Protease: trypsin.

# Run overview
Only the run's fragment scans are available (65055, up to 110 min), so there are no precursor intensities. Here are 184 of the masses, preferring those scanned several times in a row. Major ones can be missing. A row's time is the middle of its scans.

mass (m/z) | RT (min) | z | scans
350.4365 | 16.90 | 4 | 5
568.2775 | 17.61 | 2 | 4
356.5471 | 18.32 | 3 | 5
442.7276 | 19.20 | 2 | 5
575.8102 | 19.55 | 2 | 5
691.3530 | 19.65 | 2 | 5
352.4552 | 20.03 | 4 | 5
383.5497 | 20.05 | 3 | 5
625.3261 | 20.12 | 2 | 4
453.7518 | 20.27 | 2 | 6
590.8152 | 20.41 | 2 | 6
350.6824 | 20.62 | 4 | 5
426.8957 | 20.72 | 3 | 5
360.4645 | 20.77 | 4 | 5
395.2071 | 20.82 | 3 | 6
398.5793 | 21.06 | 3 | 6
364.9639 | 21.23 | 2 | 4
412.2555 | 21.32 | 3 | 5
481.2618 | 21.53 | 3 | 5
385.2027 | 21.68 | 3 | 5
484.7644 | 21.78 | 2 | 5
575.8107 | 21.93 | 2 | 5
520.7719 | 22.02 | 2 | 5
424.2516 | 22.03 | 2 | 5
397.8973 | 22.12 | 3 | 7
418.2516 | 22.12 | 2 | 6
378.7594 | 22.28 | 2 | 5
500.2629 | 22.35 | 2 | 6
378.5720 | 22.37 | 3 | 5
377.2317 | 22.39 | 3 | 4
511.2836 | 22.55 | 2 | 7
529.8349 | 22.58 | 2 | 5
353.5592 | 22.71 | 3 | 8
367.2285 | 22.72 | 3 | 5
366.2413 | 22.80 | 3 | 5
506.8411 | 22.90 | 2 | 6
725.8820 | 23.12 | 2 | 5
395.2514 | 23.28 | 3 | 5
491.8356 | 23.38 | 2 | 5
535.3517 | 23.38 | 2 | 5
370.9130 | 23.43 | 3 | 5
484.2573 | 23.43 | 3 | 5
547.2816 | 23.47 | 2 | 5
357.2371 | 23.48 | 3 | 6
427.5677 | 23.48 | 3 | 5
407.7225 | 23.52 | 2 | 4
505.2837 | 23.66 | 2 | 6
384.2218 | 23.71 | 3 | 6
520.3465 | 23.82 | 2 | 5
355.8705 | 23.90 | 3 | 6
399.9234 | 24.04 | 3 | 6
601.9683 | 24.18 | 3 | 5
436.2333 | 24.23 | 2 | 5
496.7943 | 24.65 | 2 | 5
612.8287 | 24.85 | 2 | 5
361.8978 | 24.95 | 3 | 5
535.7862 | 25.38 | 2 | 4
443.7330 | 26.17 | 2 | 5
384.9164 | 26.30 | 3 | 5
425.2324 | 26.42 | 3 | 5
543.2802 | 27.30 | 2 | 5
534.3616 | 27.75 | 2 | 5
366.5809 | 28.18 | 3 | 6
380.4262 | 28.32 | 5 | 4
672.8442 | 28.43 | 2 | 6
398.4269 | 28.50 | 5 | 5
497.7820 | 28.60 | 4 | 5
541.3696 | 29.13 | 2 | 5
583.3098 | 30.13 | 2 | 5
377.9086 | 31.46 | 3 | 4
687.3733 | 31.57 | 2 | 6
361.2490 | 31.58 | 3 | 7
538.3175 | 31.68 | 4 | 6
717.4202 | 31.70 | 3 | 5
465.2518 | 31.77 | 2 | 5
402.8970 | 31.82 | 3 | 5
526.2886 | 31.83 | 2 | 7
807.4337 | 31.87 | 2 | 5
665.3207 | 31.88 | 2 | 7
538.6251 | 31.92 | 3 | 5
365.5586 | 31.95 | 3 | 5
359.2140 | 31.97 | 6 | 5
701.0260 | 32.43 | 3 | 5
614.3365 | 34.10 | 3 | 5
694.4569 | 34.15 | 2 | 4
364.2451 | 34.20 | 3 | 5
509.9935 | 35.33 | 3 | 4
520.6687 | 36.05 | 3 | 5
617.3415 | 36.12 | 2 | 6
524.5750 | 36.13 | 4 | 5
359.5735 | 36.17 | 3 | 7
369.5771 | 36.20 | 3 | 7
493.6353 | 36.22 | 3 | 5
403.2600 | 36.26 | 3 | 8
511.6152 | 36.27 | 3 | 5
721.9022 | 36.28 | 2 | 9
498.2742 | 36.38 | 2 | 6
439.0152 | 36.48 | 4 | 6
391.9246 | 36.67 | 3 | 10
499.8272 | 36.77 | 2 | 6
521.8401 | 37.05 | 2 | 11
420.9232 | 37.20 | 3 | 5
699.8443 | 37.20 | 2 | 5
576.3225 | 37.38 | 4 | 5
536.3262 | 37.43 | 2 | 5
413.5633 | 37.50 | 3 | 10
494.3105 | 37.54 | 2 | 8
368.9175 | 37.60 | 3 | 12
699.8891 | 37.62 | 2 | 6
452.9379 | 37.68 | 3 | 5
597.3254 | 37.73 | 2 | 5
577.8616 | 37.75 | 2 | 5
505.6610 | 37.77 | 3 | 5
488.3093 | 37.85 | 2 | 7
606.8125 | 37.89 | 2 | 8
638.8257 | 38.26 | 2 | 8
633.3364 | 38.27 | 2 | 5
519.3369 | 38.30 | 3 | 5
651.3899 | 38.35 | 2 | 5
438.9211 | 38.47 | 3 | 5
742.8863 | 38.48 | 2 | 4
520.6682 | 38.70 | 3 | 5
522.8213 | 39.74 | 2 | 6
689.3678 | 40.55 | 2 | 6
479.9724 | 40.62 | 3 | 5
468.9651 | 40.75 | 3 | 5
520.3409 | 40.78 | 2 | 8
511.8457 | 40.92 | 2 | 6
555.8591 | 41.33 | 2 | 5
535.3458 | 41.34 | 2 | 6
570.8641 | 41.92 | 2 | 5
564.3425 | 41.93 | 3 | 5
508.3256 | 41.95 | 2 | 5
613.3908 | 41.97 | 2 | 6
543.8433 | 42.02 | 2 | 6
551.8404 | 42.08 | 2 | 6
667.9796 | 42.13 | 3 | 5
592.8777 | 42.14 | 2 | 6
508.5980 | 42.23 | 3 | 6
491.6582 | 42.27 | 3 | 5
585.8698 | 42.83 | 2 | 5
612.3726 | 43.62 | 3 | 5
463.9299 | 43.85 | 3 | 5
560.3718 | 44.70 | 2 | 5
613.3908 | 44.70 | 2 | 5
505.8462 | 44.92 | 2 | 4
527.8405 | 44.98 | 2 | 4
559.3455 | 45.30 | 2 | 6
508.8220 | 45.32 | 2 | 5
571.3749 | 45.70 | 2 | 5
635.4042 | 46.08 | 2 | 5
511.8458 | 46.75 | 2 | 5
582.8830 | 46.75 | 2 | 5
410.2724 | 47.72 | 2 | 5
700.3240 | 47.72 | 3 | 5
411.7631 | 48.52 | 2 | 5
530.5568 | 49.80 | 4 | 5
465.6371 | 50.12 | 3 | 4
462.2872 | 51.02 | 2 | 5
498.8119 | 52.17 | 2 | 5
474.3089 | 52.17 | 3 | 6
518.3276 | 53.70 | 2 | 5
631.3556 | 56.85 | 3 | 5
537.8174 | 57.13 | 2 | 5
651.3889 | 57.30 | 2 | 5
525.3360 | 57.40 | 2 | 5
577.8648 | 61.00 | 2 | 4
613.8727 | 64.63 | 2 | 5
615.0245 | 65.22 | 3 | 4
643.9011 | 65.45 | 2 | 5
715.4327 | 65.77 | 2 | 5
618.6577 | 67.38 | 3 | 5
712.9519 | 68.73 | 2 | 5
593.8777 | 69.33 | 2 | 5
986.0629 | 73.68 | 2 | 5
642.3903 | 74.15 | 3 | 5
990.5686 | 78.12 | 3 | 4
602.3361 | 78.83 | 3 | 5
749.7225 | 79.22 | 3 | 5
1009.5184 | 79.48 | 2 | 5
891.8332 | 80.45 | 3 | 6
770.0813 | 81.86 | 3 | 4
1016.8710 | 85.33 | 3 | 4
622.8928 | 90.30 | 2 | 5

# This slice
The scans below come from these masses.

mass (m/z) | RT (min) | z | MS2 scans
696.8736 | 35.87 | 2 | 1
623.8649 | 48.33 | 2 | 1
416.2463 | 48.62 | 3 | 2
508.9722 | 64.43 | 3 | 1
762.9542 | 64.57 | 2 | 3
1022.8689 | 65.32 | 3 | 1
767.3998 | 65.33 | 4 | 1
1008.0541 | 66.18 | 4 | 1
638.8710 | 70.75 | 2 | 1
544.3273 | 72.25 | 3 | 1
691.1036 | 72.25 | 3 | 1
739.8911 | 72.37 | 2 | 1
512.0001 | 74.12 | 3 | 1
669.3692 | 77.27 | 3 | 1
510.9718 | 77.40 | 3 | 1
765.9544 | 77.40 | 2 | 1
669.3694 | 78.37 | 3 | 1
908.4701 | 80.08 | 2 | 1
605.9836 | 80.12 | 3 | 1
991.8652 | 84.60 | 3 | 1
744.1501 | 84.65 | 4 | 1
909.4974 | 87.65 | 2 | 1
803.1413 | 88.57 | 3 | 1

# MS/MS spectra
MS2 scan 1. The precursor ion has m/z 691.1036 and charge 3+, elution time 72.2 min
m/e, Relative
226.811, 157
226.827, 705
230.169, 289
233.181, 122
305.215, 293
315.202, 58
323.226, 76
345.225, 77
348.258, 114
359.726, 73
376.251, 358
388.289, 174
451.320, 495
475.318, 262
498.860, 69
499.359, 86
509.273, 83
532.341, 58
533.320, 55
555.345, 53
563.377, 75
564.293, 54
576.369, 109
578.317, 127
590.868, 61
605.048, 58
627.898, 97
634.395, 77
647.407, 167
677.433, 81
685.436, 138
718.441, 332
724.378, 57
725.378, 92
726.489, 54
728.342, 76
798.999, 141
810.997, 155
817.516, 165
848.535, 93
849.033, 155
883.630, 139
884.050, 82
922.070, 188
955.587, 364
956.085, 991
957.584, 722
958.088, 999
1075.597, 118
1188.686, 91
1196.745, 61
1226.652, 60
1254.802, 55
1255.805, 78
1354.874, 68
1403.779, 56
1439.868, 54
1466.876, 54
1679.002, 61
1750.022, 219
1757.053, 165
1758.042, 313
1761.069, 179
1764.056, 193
Marked peaks:
451.320 → y1
883.630 → y2
498.860 → y3 2+
563.377 → y4 2+
1254.802 → y5
627.898 → y5 2+
576.369 → b3
647.407 → b4
817.516 → b6
1075.597 → b8
1188.686 → b9
810.997 → b10 2+
685.436 → prec-NH3 3+
305.215 → whole tag
1255.805 → y5 isotope
Putative peptide: [TMTpro]-SLAALGEELK[TMTpro]K[TMTpro] (prob. 0.99)

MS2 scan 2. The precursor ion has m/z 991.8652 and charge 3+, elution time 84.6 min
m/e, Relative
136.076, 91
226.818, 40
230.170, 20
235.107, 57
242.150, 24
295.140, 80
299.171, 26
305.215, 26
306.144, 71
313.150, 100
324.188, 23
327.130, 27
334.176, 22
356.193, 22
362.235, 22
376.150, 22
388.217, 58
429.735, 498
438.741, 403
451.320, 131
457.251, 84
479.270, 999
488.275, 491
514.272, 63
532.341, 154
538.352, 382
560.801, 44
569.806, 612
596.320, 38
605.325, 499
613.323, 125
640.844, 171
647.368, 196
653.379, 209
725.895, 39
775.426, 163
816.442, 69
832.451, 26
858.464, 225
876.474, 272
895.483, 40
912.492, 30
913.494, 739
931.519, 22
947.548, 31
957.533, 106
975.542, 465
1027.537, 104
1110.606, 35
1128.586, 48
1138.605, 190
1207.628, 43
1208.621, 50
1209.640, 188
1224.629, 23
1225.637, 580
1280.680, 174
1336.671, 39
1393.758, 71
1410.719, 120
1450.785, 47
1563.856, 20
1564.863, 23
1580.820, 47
Marked peaks:
451.320 → y1
538.352 → y2
653.379 → y3
816.442 → y4
913.494 → y5
457.251 → y5 2+
1027.537 → y6
514.272 → y6 2+
1128.586 → y7
1225.637 → y8
613.323 → y8 2+
1410.719 → y10
1580.820 → y12
362.235 → b1
532.341 → b3
647.368 → b4
775.426 → b5
876.474 → b6
975.542 → b7
1138.605 → b8
1209.640 → b9
1280.680 → b10
1393.758 → b11
1450.785 → b12
1563.856 → b13
895.483 → y5-H2O
1207.628 → y8-H2O
1208.621 → y8-NH3
1336.671 → y9-NH3
858.464 → b6-H2O
957.533 → b7-H2O
947.548 → a7
1110.606 → a8
235.107 → internal-YA
242.150 → internal-ALG
295.140 → internal-PTN-H2O
299.171 → internal-LGQ
306.144 → internal-YAA
313.150 → internal-PTN
334.176 → internal-VYA
356.193 → internal-GLGQ
376.150 → internal-PYD
136.076 → imm Y
305.215 → whole tag
1564.863 → b13 isotope
Putative peptide: [TMTpro]-GAVDQTVYAALGLGQPTNPYDSK[TMTpro] (prob. 0.99)

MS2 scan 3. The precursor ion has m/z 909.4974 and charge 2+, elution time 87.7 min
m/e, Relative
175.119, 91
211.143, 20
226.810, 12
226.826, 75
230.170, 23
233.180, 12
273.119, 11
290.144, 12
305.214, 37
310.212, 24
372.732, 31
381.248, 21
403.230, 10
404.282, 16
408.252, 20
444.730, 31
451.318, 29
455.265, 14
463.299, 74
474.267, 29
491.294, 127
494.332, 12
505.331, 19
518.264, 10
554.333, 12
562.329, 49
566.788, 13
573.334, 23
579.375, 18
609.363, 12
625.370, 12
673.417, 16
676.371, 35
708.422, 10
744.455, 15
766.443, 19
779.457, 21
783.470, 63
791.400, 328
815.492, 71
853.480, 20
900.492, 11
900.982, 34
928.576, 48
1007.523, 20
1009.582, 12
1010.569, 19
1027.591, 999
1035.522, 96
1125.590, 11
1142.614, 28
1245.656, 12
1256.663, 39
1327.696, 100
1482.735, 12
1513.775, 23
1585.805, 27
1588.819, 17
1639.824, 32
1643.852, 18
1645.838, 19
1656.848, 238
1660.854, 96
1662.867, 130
Marked peaks:
175.119 → y1
290.144 → y2
403.230 → y3
474.267 → y4
573.334 → y5
783.470 → y7
1027.591 → y9
1142.614 → y10
1256.663 → y11
1327.696 → y12
491.294 → b1
562.329 → b2
676.371 → b3
791.400 → b4
1035.522 → b6
1245.656 → b8
1643.852 → b12
273.119 → y2-NH3
766.443 → y7-NH3
1009.582 → y9-H2O
1010.569 → y9-NH3
1125.590 → y10-NH3
463.299 → a1
1007.523 → a6
900.492 → prec-H2O 2+
900.982 → prec-NH3 2+
211.143 → internal-PI
310.212 → internal-PIV
381.248 → internal-PIVA
455.265 → internal-PFPI
494.332 → internal-PIVAL
554.333 → internal-PFPIV
609.363 → internal-PIVALD
625.370 → internal-PFPIVA
305.214 → whole tag
Putative peptide: [TMTpro]-WANDPFPIVALDR (prob. 0.99)

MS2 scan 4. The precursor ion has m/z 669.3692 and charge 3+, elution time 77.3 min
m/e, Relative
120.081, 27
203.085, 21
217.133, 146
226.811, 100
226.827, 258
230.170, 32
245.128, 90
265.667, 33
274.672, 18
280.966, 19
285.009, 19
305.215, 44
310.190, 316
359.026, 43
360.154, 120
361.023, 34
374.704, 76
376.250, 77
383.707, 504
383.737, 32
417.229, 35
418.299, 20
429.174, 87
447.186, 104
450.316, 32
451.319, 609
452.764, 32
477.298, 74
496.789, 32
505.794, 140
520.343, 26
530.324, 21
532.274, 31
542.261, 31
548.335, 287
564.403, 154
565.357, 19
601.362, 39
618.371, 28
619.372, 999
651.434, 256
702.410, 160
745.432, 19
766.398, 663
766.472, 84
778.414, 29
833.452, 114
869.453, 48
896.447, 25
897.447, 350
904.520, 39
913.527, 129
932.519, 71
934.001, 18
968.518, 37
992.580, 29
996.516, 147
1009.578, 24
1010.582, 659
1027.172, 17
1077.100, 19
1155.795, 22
Marked peaks:
451.319 → y1
564.403 → y2
651.434 → y3
383.737 → y4 2+
913.527 → y5
1010.582 → y6
505.794 → y6 2+
376.250 → b1
477.298 → b2
548.335 → b3
619.372 → b4
897.447 → b6
996.516 → b7
992.580 → y6-H2O
496.789 → y6-H2O 2+
530.324 → b3-H2O
601.362 → b4-H2O
702.410 → b5-CH4SO
833.452 → b6-CH4SO
932.519 → b7-CH4SO
520.343 → a3
869.453 → a6
968.518 → a7
217.133 → internal-PF-CO
245.128 → internal-PF
360.154 → internal-PFD
447.186 → internal-PFDS
120.081 → imm F
305.215 → whole tag
Putative peptide: [TMTpro]-ATAAM[Oxidation]MVPFDSIK[TMTpro] (prob. 0.99)

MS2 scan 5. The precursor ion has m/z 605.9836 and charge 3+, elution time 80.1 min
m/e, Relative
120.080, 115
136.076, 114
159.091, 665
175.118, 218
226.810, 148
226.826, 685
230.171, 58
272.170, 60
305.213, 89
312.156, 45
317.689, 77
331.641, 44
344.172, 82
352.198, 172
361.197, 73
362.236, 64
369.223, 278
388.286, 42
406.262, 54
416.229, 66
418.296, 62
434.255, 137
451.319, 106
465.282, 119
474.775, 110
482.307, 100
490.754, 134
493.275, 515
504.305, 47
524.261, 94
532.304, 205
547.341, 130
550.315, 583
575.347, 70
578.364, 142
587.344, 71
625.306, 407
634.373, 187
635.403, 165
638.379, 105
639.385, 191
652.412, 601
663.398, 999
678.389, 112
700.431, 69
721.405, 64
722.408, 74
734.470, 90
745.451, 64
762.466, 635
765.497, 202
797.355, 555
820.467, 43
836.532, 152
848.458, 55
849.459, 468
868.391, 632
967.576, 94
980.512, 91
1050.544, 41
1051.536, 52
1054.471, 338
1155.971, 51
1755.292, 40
Marked peaks:
175.118 → y1
361.197 → y2
524.261 → y3
625.306 → y4
797.355 → y6
868.391 → y7
1054.471 → y8
406.262 → b1
550.315 → b3
663.398 → b4
762.466 → b5
344.172 → y2-NH3
532.304 → b3-H2O
635.403 → a4
734.470 → a5
136.076 → imm Y
159.091 → imm W
305.213 → whole tag
Putative peptide: [TMTpro]-TGSLVWAGDTYWR (prob. 0.99)
Further peaks fit a co-eluting peptide: [TMTpro]-ELSSQMAIGLLPPR (3+, m/z 606.01): y2 272.170, y3 369.223, y4 482.307, b2 547.341, b3 634.373, y6 652.412, b4 721.405, y7 765.497, y8 836.532, b5 849.459, y9 967.576, b7 1051.536

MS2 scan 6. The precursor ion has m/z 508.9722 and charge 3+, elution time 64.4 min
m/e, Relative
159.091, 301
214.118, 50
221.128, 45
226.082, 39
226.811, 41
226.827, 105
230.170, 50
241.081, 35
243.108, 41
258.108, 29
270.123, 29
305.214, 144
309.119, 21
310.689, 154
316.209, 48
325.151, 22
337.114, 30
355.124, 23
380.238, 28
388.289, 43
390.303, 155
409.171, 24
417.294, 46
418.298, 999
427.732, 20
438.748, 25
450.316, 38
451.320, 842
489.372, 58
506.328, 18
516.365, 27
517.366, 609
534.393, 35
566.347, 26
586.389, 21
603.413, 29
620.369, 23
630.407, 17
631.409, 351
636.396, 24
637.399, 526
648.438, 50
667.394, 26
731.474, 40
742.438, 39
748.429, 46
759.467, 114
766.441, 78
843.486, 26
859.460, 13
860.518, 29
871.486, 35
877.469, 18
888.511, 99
Marked peaks:
451.320 → y1
637.399 → y2
766.441 → y3
418.298 → b1
517.366 → b2
631.409 → b3
759.467 → b4
888.511 → b5
620.369 → y2-NH3
310.689 → y2-NH3 2+
748.429 → y3-H2O
877.469 → y4-NH3
438.748 → y4-H2O 2+
742.438 → b4-NH3
871.486 → b5-NH3
390.303 → a1
489.372 → a2
603.413 → a3
731.474 → a4
860.518 → a5
214.118 → internal-VN
243.108 → internal-NQ
258.108 → internal-QE
159.091 → imm W
305.214 → whole tag
Putative peptide: [TMTpro]-LVNQEWK[TMTpro] (prob. 0.99)

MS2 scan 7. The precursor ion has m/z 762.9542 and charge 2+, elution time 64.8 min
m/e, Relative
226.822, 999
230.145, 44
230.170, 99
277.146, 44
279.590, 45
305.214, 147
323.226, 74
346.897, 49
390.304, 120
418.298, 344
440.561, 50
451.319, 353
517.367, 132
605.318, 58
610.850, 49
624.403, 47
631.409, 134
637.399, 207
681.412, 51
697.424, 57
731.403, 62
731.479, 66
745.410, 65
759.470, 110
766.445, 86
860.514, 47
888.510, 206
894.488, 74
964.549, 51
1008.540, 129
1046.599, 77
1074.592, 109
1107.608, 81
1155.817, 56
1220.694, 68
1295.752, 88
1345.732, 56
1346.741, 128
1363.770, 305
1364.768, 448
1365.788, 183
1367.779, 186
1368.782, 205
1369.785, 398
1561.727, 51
Same neutral mass as scan 6, at another charge and at about the same time. Shared peaks include scan 6's b1, b2, b3, b4, b5, y1, y2 and y3.
Marked peaks:
451.319 → y1
637.399 → y2
766.445 → y3
1008.540 → y5
1107.608 → y6
418.298 → b1
517.367 → b2
631.409 → b3
759.470 → b4
888.510 → b5
1074.592 → b6
390.304 → a1
860.514 → a5
1046.599 → a6
305.214 → whole tag
Putative peptide: [TMTpro]-LVNQEWK[TMTpro] (prob. 0.99)

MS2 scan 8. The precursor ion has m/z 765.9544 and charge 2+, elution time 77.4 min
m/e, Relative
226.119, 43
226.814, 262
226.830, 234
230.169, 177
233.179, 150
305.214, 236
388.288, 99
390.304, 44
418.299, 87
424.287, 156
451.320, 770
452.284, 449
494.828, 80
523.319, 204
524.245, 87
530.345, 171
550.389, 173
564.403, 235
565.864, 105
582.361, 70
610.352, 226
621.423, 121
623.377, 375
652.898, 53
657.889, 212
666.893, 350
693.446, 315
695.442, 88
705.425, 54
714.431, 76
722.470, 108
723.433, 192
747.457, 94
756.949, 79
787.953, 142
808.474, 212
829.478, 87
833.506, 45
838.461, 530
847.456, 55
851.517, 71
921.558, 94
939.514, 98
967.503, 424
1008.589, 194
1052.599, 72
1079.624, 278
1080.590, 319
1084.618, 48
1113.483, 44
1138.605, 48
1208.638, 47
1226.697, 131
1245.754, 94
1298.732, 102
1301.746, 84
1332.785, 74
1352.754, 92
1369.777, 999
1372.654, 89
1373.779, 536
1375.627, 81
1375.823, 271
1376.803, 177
Marked peaks:
451.320 → y1
564.403 → y2
693.446 → y3
808.474 → y4
921.558 → y5
1008.589 → y6
1079.624 → y7
452.284 → b1
523.319 → b2
610.352 → b3
723.433 → b4
838.461 → b5
967.503 → b6
1080.590 → b7
705.425 → b4-H2O
424.287 → a1
582.361 → a3
695.442 → a4
939.514 → a6
1052.599 → a7
756.949 → prec-H2O 2+
305.214 → whole tag
Putative peptide: [TMTpro]-FASLDELK[TMTpro] (prob. 0.99)

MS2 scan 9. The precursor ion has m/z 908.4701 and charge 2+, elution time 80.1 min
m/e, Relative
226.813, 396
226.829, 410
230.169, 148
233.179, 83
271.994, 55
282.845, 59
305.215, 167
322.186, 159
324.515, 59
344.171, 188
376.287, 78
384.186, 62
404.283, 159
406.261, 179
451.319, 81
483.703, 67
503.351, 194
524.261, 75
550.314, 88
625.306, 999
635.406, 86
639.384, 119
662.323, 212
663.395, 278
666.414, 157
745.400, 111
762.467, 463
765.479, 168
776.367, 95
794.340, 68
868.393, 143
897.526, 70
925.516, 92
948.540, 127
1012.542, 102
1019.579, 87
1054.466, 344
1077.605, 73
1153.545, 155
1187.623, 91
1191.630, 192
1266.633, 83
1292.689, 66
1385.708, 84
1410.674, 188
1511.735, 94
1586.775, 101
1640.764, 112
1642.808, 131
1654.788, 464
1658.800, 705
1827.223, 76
The same neutral mass as scan 5, in a different charge state and at about the same time. Shared peaks include scan 5's b1, b3, b4, b5, y3, y4, y7 and y8.
Marked peaks:
524.261 → y3
625.306 → y4
868.393 → y7
1054.466 → y8
1153.545 → y9
1266.633 → y10
1410.674 → y12
406.261 → b1
550.314 → b3
663.395 → b4
762.467 → b5
948.540 → b6
1019.579 → b7
1191.630 → b9
1292.689 → b10
344.171 → y2-NH3
635.406 → a4
305.215 → whole tag
Putative peptide: [TMTpro]-TGSLVWAGDTYWR (prob. 0.99)

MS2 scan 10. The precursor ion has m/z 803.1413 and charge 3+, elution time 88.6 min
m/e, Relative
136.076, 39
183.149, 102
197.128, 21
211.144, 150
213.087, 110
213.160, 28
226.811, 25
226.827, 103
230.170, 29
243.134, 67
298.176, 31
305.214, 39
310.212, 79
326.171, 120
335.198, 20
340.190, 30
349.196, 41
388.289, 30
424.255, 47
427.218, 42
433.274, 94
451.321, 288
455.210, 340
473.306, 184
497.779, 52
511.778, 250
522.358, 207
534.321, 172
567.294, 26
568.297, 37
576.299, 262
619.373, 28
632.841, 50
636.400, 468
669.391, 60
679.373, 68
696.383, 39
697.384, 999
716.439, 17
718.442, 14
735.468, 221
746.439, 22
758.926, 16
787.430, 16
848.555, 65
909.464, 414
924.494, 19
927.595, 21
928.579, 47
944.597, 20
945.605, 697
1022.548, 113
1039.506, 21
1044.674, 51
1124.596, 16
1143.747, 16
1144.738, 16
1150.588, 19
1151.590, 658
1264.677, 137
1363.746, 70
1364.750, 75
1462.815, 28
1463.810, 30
Marked peaks:
451.321 → y1
522.358 → y2
636.400 → y3
735.468 → y4
848.555 → y5
945.605 → y6
473.306 → y6 2+
1044.674 → y7
1143.747 → y8
433.274 → b1
534.321 → b2
697.384 → b3
909.464 → b5
1022.548 → b6
1151.590 → b7
1264.677 → b8
1363.746 → b9
1462.815 → b10
619.373 → y3-NH3
718.442 → y4-NH3
928.579 → y6-NH3
679.373 → b3-H2O
669.391 → a3
183.149 → internal-PL-CO
197.128 → internal-VP
211.144 → internal-PL
213.087 → internal-PD
213.160 → internal-IV
243.134 → internal-LE
310.212 → internal-VPL
326.171 → internal-PDL
424.255 → internal-PLVN
568.297 → internal-PDLEI
136.076 → imm Y
305.214 → whole tag
1364.750 → b9 isotope
1463.810 → b10 isotope
Putative peptide: [TMTpro]-QTYPDLEIVVPLVNAK[TMTpro] (prob. 0.99)

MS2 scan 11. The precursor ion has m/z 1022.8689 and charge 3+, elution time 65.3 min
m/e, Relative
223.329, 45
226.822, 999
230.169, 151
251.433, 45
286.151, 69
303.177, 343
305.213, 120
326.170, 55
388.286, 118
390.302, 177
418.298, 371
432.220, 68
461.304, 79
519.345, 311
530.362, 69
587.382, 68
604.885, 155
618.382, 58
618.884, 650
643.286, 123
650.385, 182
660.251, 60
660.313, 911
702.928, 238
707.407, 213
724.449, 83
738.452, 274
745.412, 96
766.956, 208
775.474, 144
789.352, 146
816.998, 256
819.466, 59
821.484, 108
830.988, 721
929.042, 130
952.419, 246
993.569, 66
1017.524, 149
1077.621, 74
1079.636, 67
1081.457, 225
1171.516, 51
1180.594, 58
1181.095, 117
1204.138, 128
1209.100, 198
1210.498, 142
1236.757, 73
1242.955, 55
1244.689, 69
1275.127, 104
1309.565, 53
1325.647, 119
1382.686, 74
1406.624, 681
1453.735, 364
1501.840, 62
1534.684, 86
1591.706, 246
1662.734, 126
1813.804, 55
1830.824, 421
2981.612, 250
Marked peaks:
303.177 → y2
432.220 → y3
660.313 → y5
789.352 → y6
952.419 → y7
1081.457 → y8
1210.498 → y9
1309.565 → y10
1406.624 → y11
1534.684 → y12
1591.706 → y13
1662.734 → y14
1830.824 → y16
1180.594 → y18 2+
1209.100 → y19 2+
418.298 → b1
519.345 → b2
650.385 → b3
707.407 → b4
1236.757 → b6
618.884 → b6 2+
702.928 → b8 2+
738.452 → b9 2+
766.956 → b10 2+
830.988 → b11 2+
929.042 → b13 2+
993.569 → b14 2+
1204.138 → b17 2+
286.151 → y2-NH3
643.286 → y5-NH3
1813.804 → y16-NH3
390.302 → a1
326.170 → internal-PVE
530.362 → internal-PK[TMTpro]
587.382 → internal-GPK[TMTpro]
305.213 → whole tag
1181.095 → y18 2+ isotope
Putative peptide: [TMTpro]-LTMGPK[TMTpro]PAAGQPVEEYEPMEQR (prob. 0.99)

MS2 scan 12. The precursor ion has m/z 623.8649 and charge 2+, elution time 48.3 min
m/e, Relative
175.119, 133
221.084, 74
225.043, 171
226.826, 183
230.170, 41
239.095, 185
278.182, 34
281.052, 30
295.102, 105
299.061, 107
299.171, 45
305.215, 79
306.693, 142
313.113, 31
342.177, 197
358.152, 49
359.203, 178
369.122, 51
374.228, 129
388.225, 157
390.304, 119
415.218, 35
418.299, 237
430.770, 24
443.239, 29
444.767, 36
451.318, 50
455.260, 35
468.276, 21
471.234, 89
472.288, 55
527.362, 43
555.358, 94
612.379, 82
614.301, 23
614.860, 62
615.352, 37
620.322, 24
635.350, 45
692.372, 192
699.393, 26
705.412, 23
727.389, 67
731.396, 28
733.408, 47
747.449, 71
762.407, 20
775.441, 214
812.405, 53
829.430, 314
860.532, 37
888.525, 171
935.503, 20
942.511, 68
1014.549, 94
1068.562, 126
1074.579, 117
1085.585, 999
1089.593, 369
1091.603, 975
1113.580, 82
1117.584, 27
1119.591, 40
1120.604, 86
Marked peaks:
175.119 → y1
359.203 → y3
472.288 → y4
635.350 → y5
692.372 → y6
829.430 → y7
415.218 → y7 2+
418.299 → b1
555.358 → b2
612.379 → b3
775.441 → b4
388.225 → b4 2+
888.525 → b5
444.767 → b5 2+
342.177 → y3-NH3
455.260 → y4-NH3
812.405 → y7-NH3
390.304 → a1
527.362 → a2
747.449 → a4
860.532 → a5
614.860 → prec-H2O 2+
615.352 → prec-NH3 2+
358.152 → internal-HGY
471.234 → internal-HGYL
305.215 → whole tag
Putative peptide: [TMTpro]-LHGYLPSR (prob. 0.99)

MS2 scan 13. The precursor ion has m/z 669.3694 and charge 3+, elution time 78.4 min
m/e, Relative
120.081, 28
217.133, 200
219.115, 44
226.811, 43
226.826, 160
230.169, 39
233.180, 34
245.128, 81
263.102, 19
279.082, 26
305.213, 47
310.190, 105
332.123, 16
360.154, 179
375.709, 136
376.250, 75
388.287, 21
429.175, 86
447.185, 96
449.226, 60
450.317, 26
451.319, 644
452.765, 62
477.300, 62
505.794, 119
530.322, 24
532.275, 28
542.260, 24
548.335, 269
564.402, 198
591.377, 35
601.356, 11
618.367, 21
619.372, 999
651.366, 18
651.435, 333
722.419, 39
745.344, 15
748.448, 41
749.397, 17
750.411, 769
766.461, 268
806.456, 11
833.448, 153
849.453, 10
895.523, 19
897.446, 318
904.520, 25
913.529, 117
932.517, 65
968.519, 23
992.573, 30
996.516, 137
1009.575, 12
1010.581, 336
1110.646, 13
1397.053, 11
Same precursor as scan 4. A modification may sit on another residue here, which would move the fragments between the two sites. Recurring here: that scan's b6, b7, y1, y2, y3, y5, y6 and y6 2+.
Marked peaks:
451.319 → y1
564.402 → y2
651.435 → y3
766.461 → y4
913.529 → y5
1010.581 → y6
505.794 → y6 2+
376.250 → b1
477.300 → b2
548.335 → b3
619.372 → b4
750.411 → b5
897.446 → b6
996.516 → b7
748.448 → y4-H2O
895.523 → y5-H2O
992.573 → y6-H2O
530.322 → b3-H2O
601.356 → b4-H2O
833.448 → b6-CH4SO
932.517 → b7-CH4SO
591.377 → a4
722.419 → a5
968.519 → a7
217.133 → internal-PF-CO
245.128 → internal-PF
263.102 → internal-FD
279.082 → internal-MM[Oxidation]
360.154 → internal-PFD
447.185 → internal-PFDS
120.081 → imm F
305.213 → whole tag
Putative peptide: [TMTpro]-ATAAMM[Oxidation]VPFDSIK[TMTpro] (prob. 0.99)

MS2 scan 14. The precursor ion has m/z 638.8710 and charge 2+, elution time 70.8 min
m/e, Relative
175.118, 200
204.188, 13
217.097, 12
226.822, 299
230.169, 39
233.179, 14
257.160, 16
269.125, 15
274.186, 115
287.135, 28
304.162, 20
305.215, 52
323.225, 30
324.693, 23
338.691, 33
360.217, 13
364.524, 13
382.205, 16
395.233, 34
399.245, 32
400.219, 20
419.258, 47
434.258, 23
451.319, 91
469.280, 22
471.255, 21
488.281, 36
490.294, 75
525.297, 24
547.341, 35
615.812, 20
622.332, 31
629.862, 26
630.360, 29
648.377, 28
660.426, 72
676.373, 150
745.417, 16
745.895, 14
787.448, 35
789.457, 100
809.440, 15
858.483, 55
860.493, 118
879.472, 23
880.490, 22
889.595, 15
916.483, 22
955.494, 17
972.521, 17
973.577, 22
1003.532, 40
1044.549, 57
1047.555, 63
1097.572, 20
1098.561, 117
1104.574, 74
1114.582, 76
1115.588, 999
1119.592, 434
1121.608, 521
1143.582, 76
Marked peaks:
175.118 → y1
304.162 → y2
488.281 → y4
787.448 → y6
858.483 → y7
419.258 → b1
490.294 → b2
676.373 → b3
789.457 → b4
860.493 → b5
973.577 → b6
287.135 → y2-NH3
400.219 → y3-NH3
471.255 → y4-NH3
648.377 → a3
629.862 → prec-H2O 2+
630.360 → prec-NH3 2+
305.215 → whole tag
Putative peptide: [TMTpro]-NAWLALER (prob. 0.99)

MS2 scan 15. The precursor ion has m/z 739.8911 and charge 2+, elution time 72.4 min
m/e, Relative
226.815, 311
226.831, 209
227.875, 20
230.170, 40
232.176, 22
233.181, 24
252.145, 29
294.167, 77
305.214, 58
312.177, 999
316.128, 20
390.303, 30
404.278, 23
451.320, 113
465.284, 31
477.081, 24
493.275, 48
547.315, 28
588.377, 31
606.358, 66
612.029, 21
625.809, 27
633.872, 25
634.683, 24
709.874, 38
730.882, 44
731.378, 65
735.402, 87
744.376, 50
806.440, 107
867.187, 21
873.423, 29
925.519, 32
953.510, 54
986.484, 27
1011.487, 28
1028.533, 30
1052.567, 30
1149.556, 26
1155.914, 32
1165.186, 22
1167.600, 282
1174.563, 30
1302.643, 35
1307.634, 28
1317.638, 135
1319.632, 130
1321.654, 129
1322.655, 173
Marked peaks:
312.177 → y2
744.376 → y6
873.423 → y7
493.275 → b2
606.358 → b3
735.402 → b4
806.440 → b5
953.510 → b6
1052.567 → b7
1167.600 → b8
294.167 → y2-H2O
465.284 → a2
730.882 → prec-H2O 2+
731.378 → prec-NH3 2+
305.214 → whole tag
Putative peptide: [TMTpro]-GMLEAFVDHR (prob. 0.99)

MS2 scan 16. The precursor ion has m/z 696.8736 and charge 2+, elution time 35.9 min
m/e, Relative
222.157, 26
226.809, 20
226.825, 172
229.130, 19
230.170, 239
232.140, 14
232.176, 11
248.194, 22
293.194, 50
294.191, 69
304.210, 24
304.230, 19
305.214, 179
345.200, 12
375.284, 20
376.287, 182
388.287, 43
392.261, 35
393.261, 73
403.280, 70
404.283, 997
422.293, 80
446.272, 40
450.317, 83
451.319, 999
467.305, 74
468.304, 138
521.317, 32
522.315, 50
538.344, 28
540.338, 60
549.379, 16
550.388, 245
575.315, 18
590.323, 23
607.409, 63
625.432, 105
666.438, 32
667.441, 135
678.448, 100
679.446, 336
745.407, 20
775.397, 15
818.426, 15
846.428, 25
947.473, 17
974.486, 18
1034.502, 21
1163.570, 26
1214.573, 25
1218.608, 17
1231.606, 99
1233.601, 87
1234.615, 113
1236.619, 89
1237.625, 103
Marked peaks:
446.272 → y4
575.315 → y5
775.397 → y7
846.428 → y8
974.486 → y9
818.426 → b5
947.473 → b6
1034.502 → b7
1218.608 → b9
229.130 → y2-NH3
305.214 → whole tag
Putative peptide: [TMTpro]-NQAAEESLAR (prob. 0.90)

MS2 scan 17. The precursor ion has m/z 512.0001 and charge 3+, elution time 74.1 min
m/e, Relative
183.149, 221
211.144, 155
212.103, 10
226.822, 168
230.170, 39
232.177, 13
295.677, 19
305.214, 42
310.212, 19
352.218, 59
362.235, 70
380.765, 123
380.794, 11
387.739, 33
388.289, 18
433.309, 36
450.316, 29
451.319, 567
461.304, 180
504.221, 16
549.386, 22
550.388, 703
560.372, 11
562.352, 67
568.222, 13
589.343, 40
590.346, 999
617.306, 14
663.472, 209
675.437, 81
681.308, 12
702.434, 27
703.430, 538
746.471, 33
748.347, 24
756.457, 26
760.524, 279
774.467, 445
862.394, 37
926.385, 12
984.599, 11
Marked peaks:
451.319 → y1
550.388 → y2
663.472 → y3
760.524 → y4
380.765 → y4 2+
362.235 → b1
461.304 → b2
590.346 → b3
703.430 → b4
774.467 → b5
984.599 → b7
756.457 → b5-H2O
433.309 → a2
562.352 → a3
675.437 → a4
746.471 → a5
183.149 → internal-PL-CO
211.144 → internal-PL
310.212 → internal-PLV
305.214 → whole tag
Putative peptide: [TMTpro]-GVEIAPLVK[TMTpro] (prob. 0.99)

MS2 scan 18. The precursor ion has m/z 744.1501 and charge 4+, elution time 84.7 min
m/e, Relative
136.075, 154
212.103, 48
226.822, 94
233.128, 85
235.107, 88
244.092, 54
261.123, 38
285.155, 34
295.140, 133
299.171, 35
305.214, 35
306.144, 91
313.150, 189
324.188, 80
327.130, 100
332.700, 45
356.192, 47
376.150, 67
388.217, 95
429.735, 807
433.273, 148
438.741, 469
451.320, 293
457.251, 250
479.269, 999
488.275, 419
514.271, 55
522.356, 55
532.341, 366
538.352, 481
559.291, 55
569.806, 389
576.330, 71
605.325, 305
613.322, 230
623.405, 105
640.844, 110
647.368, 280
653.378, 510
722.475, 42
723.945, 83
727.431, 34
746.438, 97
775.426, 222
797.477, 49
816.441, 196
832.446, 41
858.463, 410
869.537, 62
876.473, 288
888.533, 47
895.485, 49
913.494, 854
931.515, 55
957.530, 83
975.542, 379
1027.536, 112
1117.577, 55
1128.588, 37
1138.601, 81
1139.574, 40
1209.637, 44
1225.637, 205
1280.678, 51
Same neutral mass as scan 2, in a different charge state and at about the same time. Recurring here: that scan's y4, y5, y5 2+, y6, y6 2+, y7, y8 and y8 2+.
Marked peaks:
451.320 → y1
538.352 → y2
653.378 → y3
816.441 → y4
913.494 → y5
457.251 → y5 2+
1027.536 → y6
514.271 → y6 2+
1128.588 → y7
1225.637 → y8
613.322 → y8 2+
433.273 → b2
532.341 → b3
647.368 → b4
775.426 → b5
876.473 → b6
975.542 → b7
1138.601 → b8
1209.637 → b9
1280.678 → b10
895.485 → y5-H2O
858.463 → b6-H2O
957.530 → b7-H2O
212.103 → internal-NP
233.128 → internal-PY-CO
235.107 → internal-YA
244.092 → internal-DQ
261.123 → internal-PY
295.140 → internal-PTN-H2O
299.171 → internal-LGQ
306.144 → internal-YAA
313.150 → internal-PTN
356.192 → internal-GLGQ
376.150 → internal-PYD
136.075 → imm Y
305.214 → whole tag
Putative peptide: [TMTpro]-GAVDQTVYAALGLGQPTNPYDSK[TMTpro] (prob. 0.99)

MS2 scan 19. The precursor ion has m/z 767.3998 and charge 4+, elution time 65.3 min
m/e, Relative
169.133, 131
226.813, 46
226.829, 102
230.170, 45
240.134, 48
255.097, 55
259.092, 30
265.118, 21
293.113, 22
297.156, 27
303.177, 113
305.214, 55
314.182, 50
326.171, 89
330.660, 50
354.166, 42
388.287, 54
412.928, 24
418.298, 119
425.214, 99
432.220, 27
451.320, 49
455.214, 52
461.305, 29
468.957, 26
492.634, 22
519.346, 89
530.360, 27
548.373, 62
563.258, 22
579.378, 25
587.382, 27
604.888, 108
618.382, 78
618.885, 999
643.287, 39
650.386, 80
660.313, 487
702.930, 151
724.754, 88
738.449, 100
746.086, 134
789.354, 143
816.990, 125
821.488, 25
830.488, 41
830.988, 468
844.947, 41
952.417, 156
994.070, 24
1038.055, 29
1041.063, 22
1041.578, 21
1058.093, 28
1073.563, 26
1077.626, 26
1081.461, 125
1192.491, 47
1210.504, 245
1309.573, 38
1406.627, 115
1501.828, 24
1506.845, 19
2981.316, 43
Same neutral mass as scan 11, at another charge and at about the same time. Recurring here: scan 11's y3, y5, y6, y7, y8, y9, y10 and y11.
Marked peaks:
303.177 → y2
432.220 → y3
563.258 → y4
660.313 → y5
330.660 → y5 2+
789.354 → y6
952.417 → y7
1081.461 → y8
1210.504 → y9
1309.573 → y10
1406.627 → y11
418.298 → b1
519.346 → b2
650.386 → b3
618.885 → b6 2+
702.930 → b8 2+
738.449 → b9 2+
830.988 → b11 2+
1058.093 → b15 2+
643.287 → y5-NH3
1192.491 → y9-H2O
240.134 → internal-PAA
259.092 → internal-EE
265.118 → internal-EY-CO
293.113 → internal-EY
297.156 → internal-PAAG
326.171 → internal-PVE
425.214 → internal-PAAGQ
455.214 → internal-PVEE
530.360 → internal-PK[TMTpro]
587.382 → internal-GPK[TMTpro]
305.214 → whole tag
Putative peptide: [TMTpro]-LTMGPK[TMTpro]PAAGQPVEEYEPMEQR (prob. 0.99)

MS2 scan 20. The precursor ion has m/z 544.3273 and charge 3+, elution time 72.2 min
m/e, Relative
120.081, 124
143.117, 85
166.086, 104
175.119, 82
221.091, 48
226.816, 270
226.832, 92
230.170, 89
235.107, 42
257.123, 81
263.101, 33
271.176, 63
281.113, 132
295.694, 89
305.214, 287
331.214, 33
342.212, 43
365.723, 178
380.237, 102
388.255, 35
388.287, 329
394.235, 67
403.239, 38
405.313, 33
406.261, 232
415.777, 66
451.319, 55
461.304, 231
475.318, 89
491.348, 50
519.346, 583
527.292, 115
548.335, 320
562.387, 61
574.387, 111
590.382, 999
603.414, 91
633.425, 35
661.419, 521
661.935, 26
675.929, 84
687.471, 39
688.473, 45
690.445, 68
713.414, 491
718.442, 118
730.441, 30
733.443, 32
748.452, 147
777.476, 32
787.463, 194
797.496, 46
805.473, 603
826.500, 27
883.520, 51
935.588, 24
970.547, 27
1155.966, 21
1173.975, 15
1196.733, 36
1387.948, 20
Marked peaks:
166.086 → y1
281.113 → y2
713.414 → y3
826.500 → y4
883.520 → y5
970.547 → y6
406.261 → b1
519.346 → b2
590.382 → b3
661.419 → b4
748.452 → b5
805.473 → b6
675.929 → b8 2+
733.443 → b9 2+
263.101 → y2-H2O
730.441 → b5-H2O
787.463 → b6-H2O
491.348 → a2
562.387 → a3
633.425 → a4
777.476 → a6
548.335 → internal-K[TMTpro]D
603.414 → internal-GIK[TMTpro]
690.445 → internal-SGIK[TMTpro]
718.442 → internal-GIK[TMTpro]D
120.081 → imm F
305.214 → whole tag
Putative peptide: [TMTpro]-TLAASGIK[TMTpro]DF (prob. 0.99)

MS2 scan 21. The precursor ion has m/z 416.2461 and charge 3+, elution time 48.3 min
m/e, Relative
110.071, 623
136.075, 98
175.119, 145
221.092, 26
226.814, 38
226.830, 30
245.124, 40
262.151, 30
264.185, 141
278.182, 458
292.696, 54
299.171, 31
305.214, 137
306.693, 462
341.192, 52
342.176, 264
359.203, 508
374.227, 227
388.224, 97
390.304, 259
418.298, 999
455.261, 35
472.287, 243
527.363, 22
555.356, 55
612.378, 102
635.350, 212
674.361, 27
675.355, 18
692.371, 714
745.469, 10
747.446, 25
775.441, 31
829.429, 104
The same neutral mass as scan 12, in a different charge state and at about the same time. The peaks in common include that scan's b4, b4 2+, y1, y3, y4, y5, y6 and y7.
Marked peaks:
175.119 → y1
262.151 → y2
359.203 → y3
472.287 → y4
635.350 → y5
692.371 → y6
829.429 → y7
418.298 → b1
555.356 → b2
278.182 → b2 2+
612.378 → b3
306.693 → b3 2+
775.441 → b4
388.224 → b4 2+
245.124 → y2-NH3
341.192 → y3-H2O
342.176 → y3-NH3
455.261 → y4-NH3
674.361 → y6-H2O
390.304 → a1
527.363 → a2
747.446 → a4
221.092 → internal-GY
110.071 → imm H
136.075 → imm Y
305.214 → whole tag
Putative peptide: [TMTpro]-LHGYLPSR (prob. 0.99)

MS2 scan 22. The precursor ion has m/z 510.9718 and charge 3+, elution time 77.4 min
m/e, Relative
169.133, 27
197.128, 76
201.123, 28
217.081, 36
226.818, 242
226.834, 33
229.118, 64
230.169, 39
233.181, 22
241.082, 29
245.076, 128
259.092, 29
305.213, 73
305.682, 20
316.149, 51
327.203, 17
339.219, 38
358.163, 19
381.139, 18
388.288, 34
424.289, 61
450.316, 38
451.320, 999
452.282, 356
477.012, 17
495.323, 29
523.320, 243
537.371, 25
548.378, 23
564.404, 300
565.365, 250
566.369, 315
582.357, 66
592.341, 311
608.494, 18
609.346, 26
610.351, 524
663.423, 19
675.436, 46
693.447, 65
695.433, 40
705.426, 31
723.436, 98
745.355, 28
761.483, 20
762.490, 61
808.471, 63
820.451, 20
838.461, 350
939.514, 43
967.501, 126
The same neutral mass as scan 8, in a different charge state and at about the same time. Shared peaks include scan 8's b3, b4, b5, b6, y1, y2, y3 and y4.
Marked peaks:
451.320 → y1
564.404 → y2
693.447 → y3
808.471 → y4
452.282 → b1
523.320 → b2
610.351 → b3
723.436 → b4
838.461 → b5
967.501 → b6
675.436 → y3-H2O
592.341 → b3-H2O
705.426 → b4-H2O
820.451 → b5-H2O
424.289 → a1
495.323 → a2
582.357 → a3
939.514 → a6
201.123 → internal-SL
217.081 → internal-DE-CO
229.118 → internal-LD
245.076 → internal-DE
316.149 → internal-SLD
358.163 → internal-LDE
305.213 → whole tag
Putative peptide: [TMTpro]-FASLDELK[TMTpro] (prob. 0.99)

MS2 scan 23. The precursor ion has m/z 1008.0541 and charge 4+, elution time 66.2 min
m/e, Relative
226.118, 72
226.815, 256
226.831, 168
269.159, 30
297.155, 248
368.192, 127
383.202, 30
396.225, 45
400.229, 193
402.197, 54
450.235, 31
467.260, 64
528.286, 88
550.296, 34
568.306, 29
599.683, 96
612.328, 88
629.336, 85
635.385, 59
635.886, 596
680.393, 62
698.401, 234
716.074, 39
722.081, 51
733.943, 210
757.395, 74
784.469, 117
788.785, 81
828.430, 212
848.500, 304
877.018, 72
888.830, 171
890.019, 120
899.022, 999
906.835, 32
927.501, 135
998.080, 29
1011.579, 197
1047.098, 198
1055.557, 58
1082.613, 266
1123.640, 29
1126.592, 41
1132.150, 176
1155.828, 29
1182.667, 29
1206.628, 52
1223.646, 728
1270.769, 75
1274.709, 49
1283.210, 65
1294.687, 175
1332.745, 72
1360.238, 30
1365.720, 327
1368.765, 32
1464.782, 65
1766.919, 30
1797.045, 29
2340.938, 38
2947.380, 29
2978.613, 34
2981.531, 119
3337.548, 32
Marked peaks:
400.229 → y3
528.286 → y4
629.336 → y5
757.395 → y6
828.430 → y7
927.501 → y8
1055.557 → y9
1126.592 → y10
1223.646 → y11
612.328 → y11 2+
1294.687 → y12
1365.720 → y13
1464.782 → y14
1766.919 → y17
680.393 → b3
1270.769 → b6
635.886 → b6 2+
733.943 → b8 2+
784.469 → b9 2+
848.500 → b10 2+
1797.045 → b11
899.022 → b11 2+
1011.579 → b13 2+
1047.098 → b14 2+
1082.613 → b15 2+
1132.150 → b16 2+
1182.667 → b17 2+
1283.210 → b19 2+
1332.745 → b20 2+
383.202 → y3-NH3
1206.628 → y11-NH3
890.019 → b11-H2O 2+
1123.640 → b16-NH3 2+
226.118 → internal-PQ
297.155 → internal-PQA
368.192 → internal-PQAA
396.225 → internal-PAQV
402.197 → internal-VTSN
467.260 → internal-PQAAV
568.306 → internal-PQAAVT
Putative peptide: [TMTpro]-FEVGTK[TMTpro]PVTQTPQAAVTSNVAAPAQVAQTQPQR (prob. 0.99)

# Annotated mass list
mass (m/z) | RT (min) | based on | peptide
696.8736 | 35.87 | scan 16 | [TMTpro]-NQAAEESLAR
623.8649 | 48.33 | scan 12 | [TMTpro]-LHGYLPSR
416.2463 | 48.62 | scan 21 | [TMTpro]-LHGYLPSR
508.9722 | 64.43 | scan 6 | [TMTpro]-LVNQEWK[TMTpro]
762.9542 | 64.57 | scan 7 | [TMTpro]-LVNQEWK[TMTpro]
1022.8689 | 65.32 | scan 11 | [TMTpro]-LTMGPK[TMTpro]PAAGQPVEEYEPMEQR
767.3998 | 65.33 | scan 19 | [TMTpro]-LTMGPK[TMTpro]PAAGQPVEEYEPMEQR
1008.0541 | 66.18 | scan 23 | [TMTpro]-FEVGTK[TMTpro]PVTQTPQAAVTSNVAAPAQVAQTQPQR
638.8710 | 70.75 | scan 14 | [TMTpro]-NAWLALER
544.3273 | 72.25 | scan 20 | [TMTpro]-TLAASGIK[TMTpro]DF
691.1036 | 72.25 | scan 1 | [TMTpro]-SLAALGEELK[TMTpro]K[TMTpro]
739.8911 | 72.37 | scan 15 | [TMTpro]-GMLEAFVDHR
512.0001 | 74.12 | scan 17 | [TMTpro]-GVEIAPLVK[TMTpro]
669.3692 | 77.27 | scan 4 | [TMTpro]-ATAAM[Oxidation]MVPFDSIK[TMTpro]
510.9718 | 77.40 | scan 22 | [TMTpro]-FASLDELK[TMTpro]
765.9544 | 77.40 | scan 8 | [TMTpro]-FASLDELK[TMTpro]
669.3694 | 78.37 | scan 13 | [TMTpro]-ATAAMM[Oxidation]VPFDSIK[TMTpro]
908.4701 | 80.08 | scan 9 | [TMTpro]-TGSLVWAGDTYWR
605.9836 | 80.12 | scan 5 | [TMTpro]-TGSLVWAGDTYWR
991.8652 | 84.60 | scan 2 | [TMTpro]-GAVDQTVYAALGLGQPTNPYDSK[TMTpro]
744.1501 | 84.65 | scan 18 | [TMTpro]-GAVDQTVYAALGLGQPTNPYDSK[TMTpro]
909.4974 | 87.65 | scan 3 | [TMTpro]-WANDPFPIVALDR
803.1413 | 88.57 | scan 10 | [TMTpro]-QTYPDLEIVVPLVNAK[TMTpro]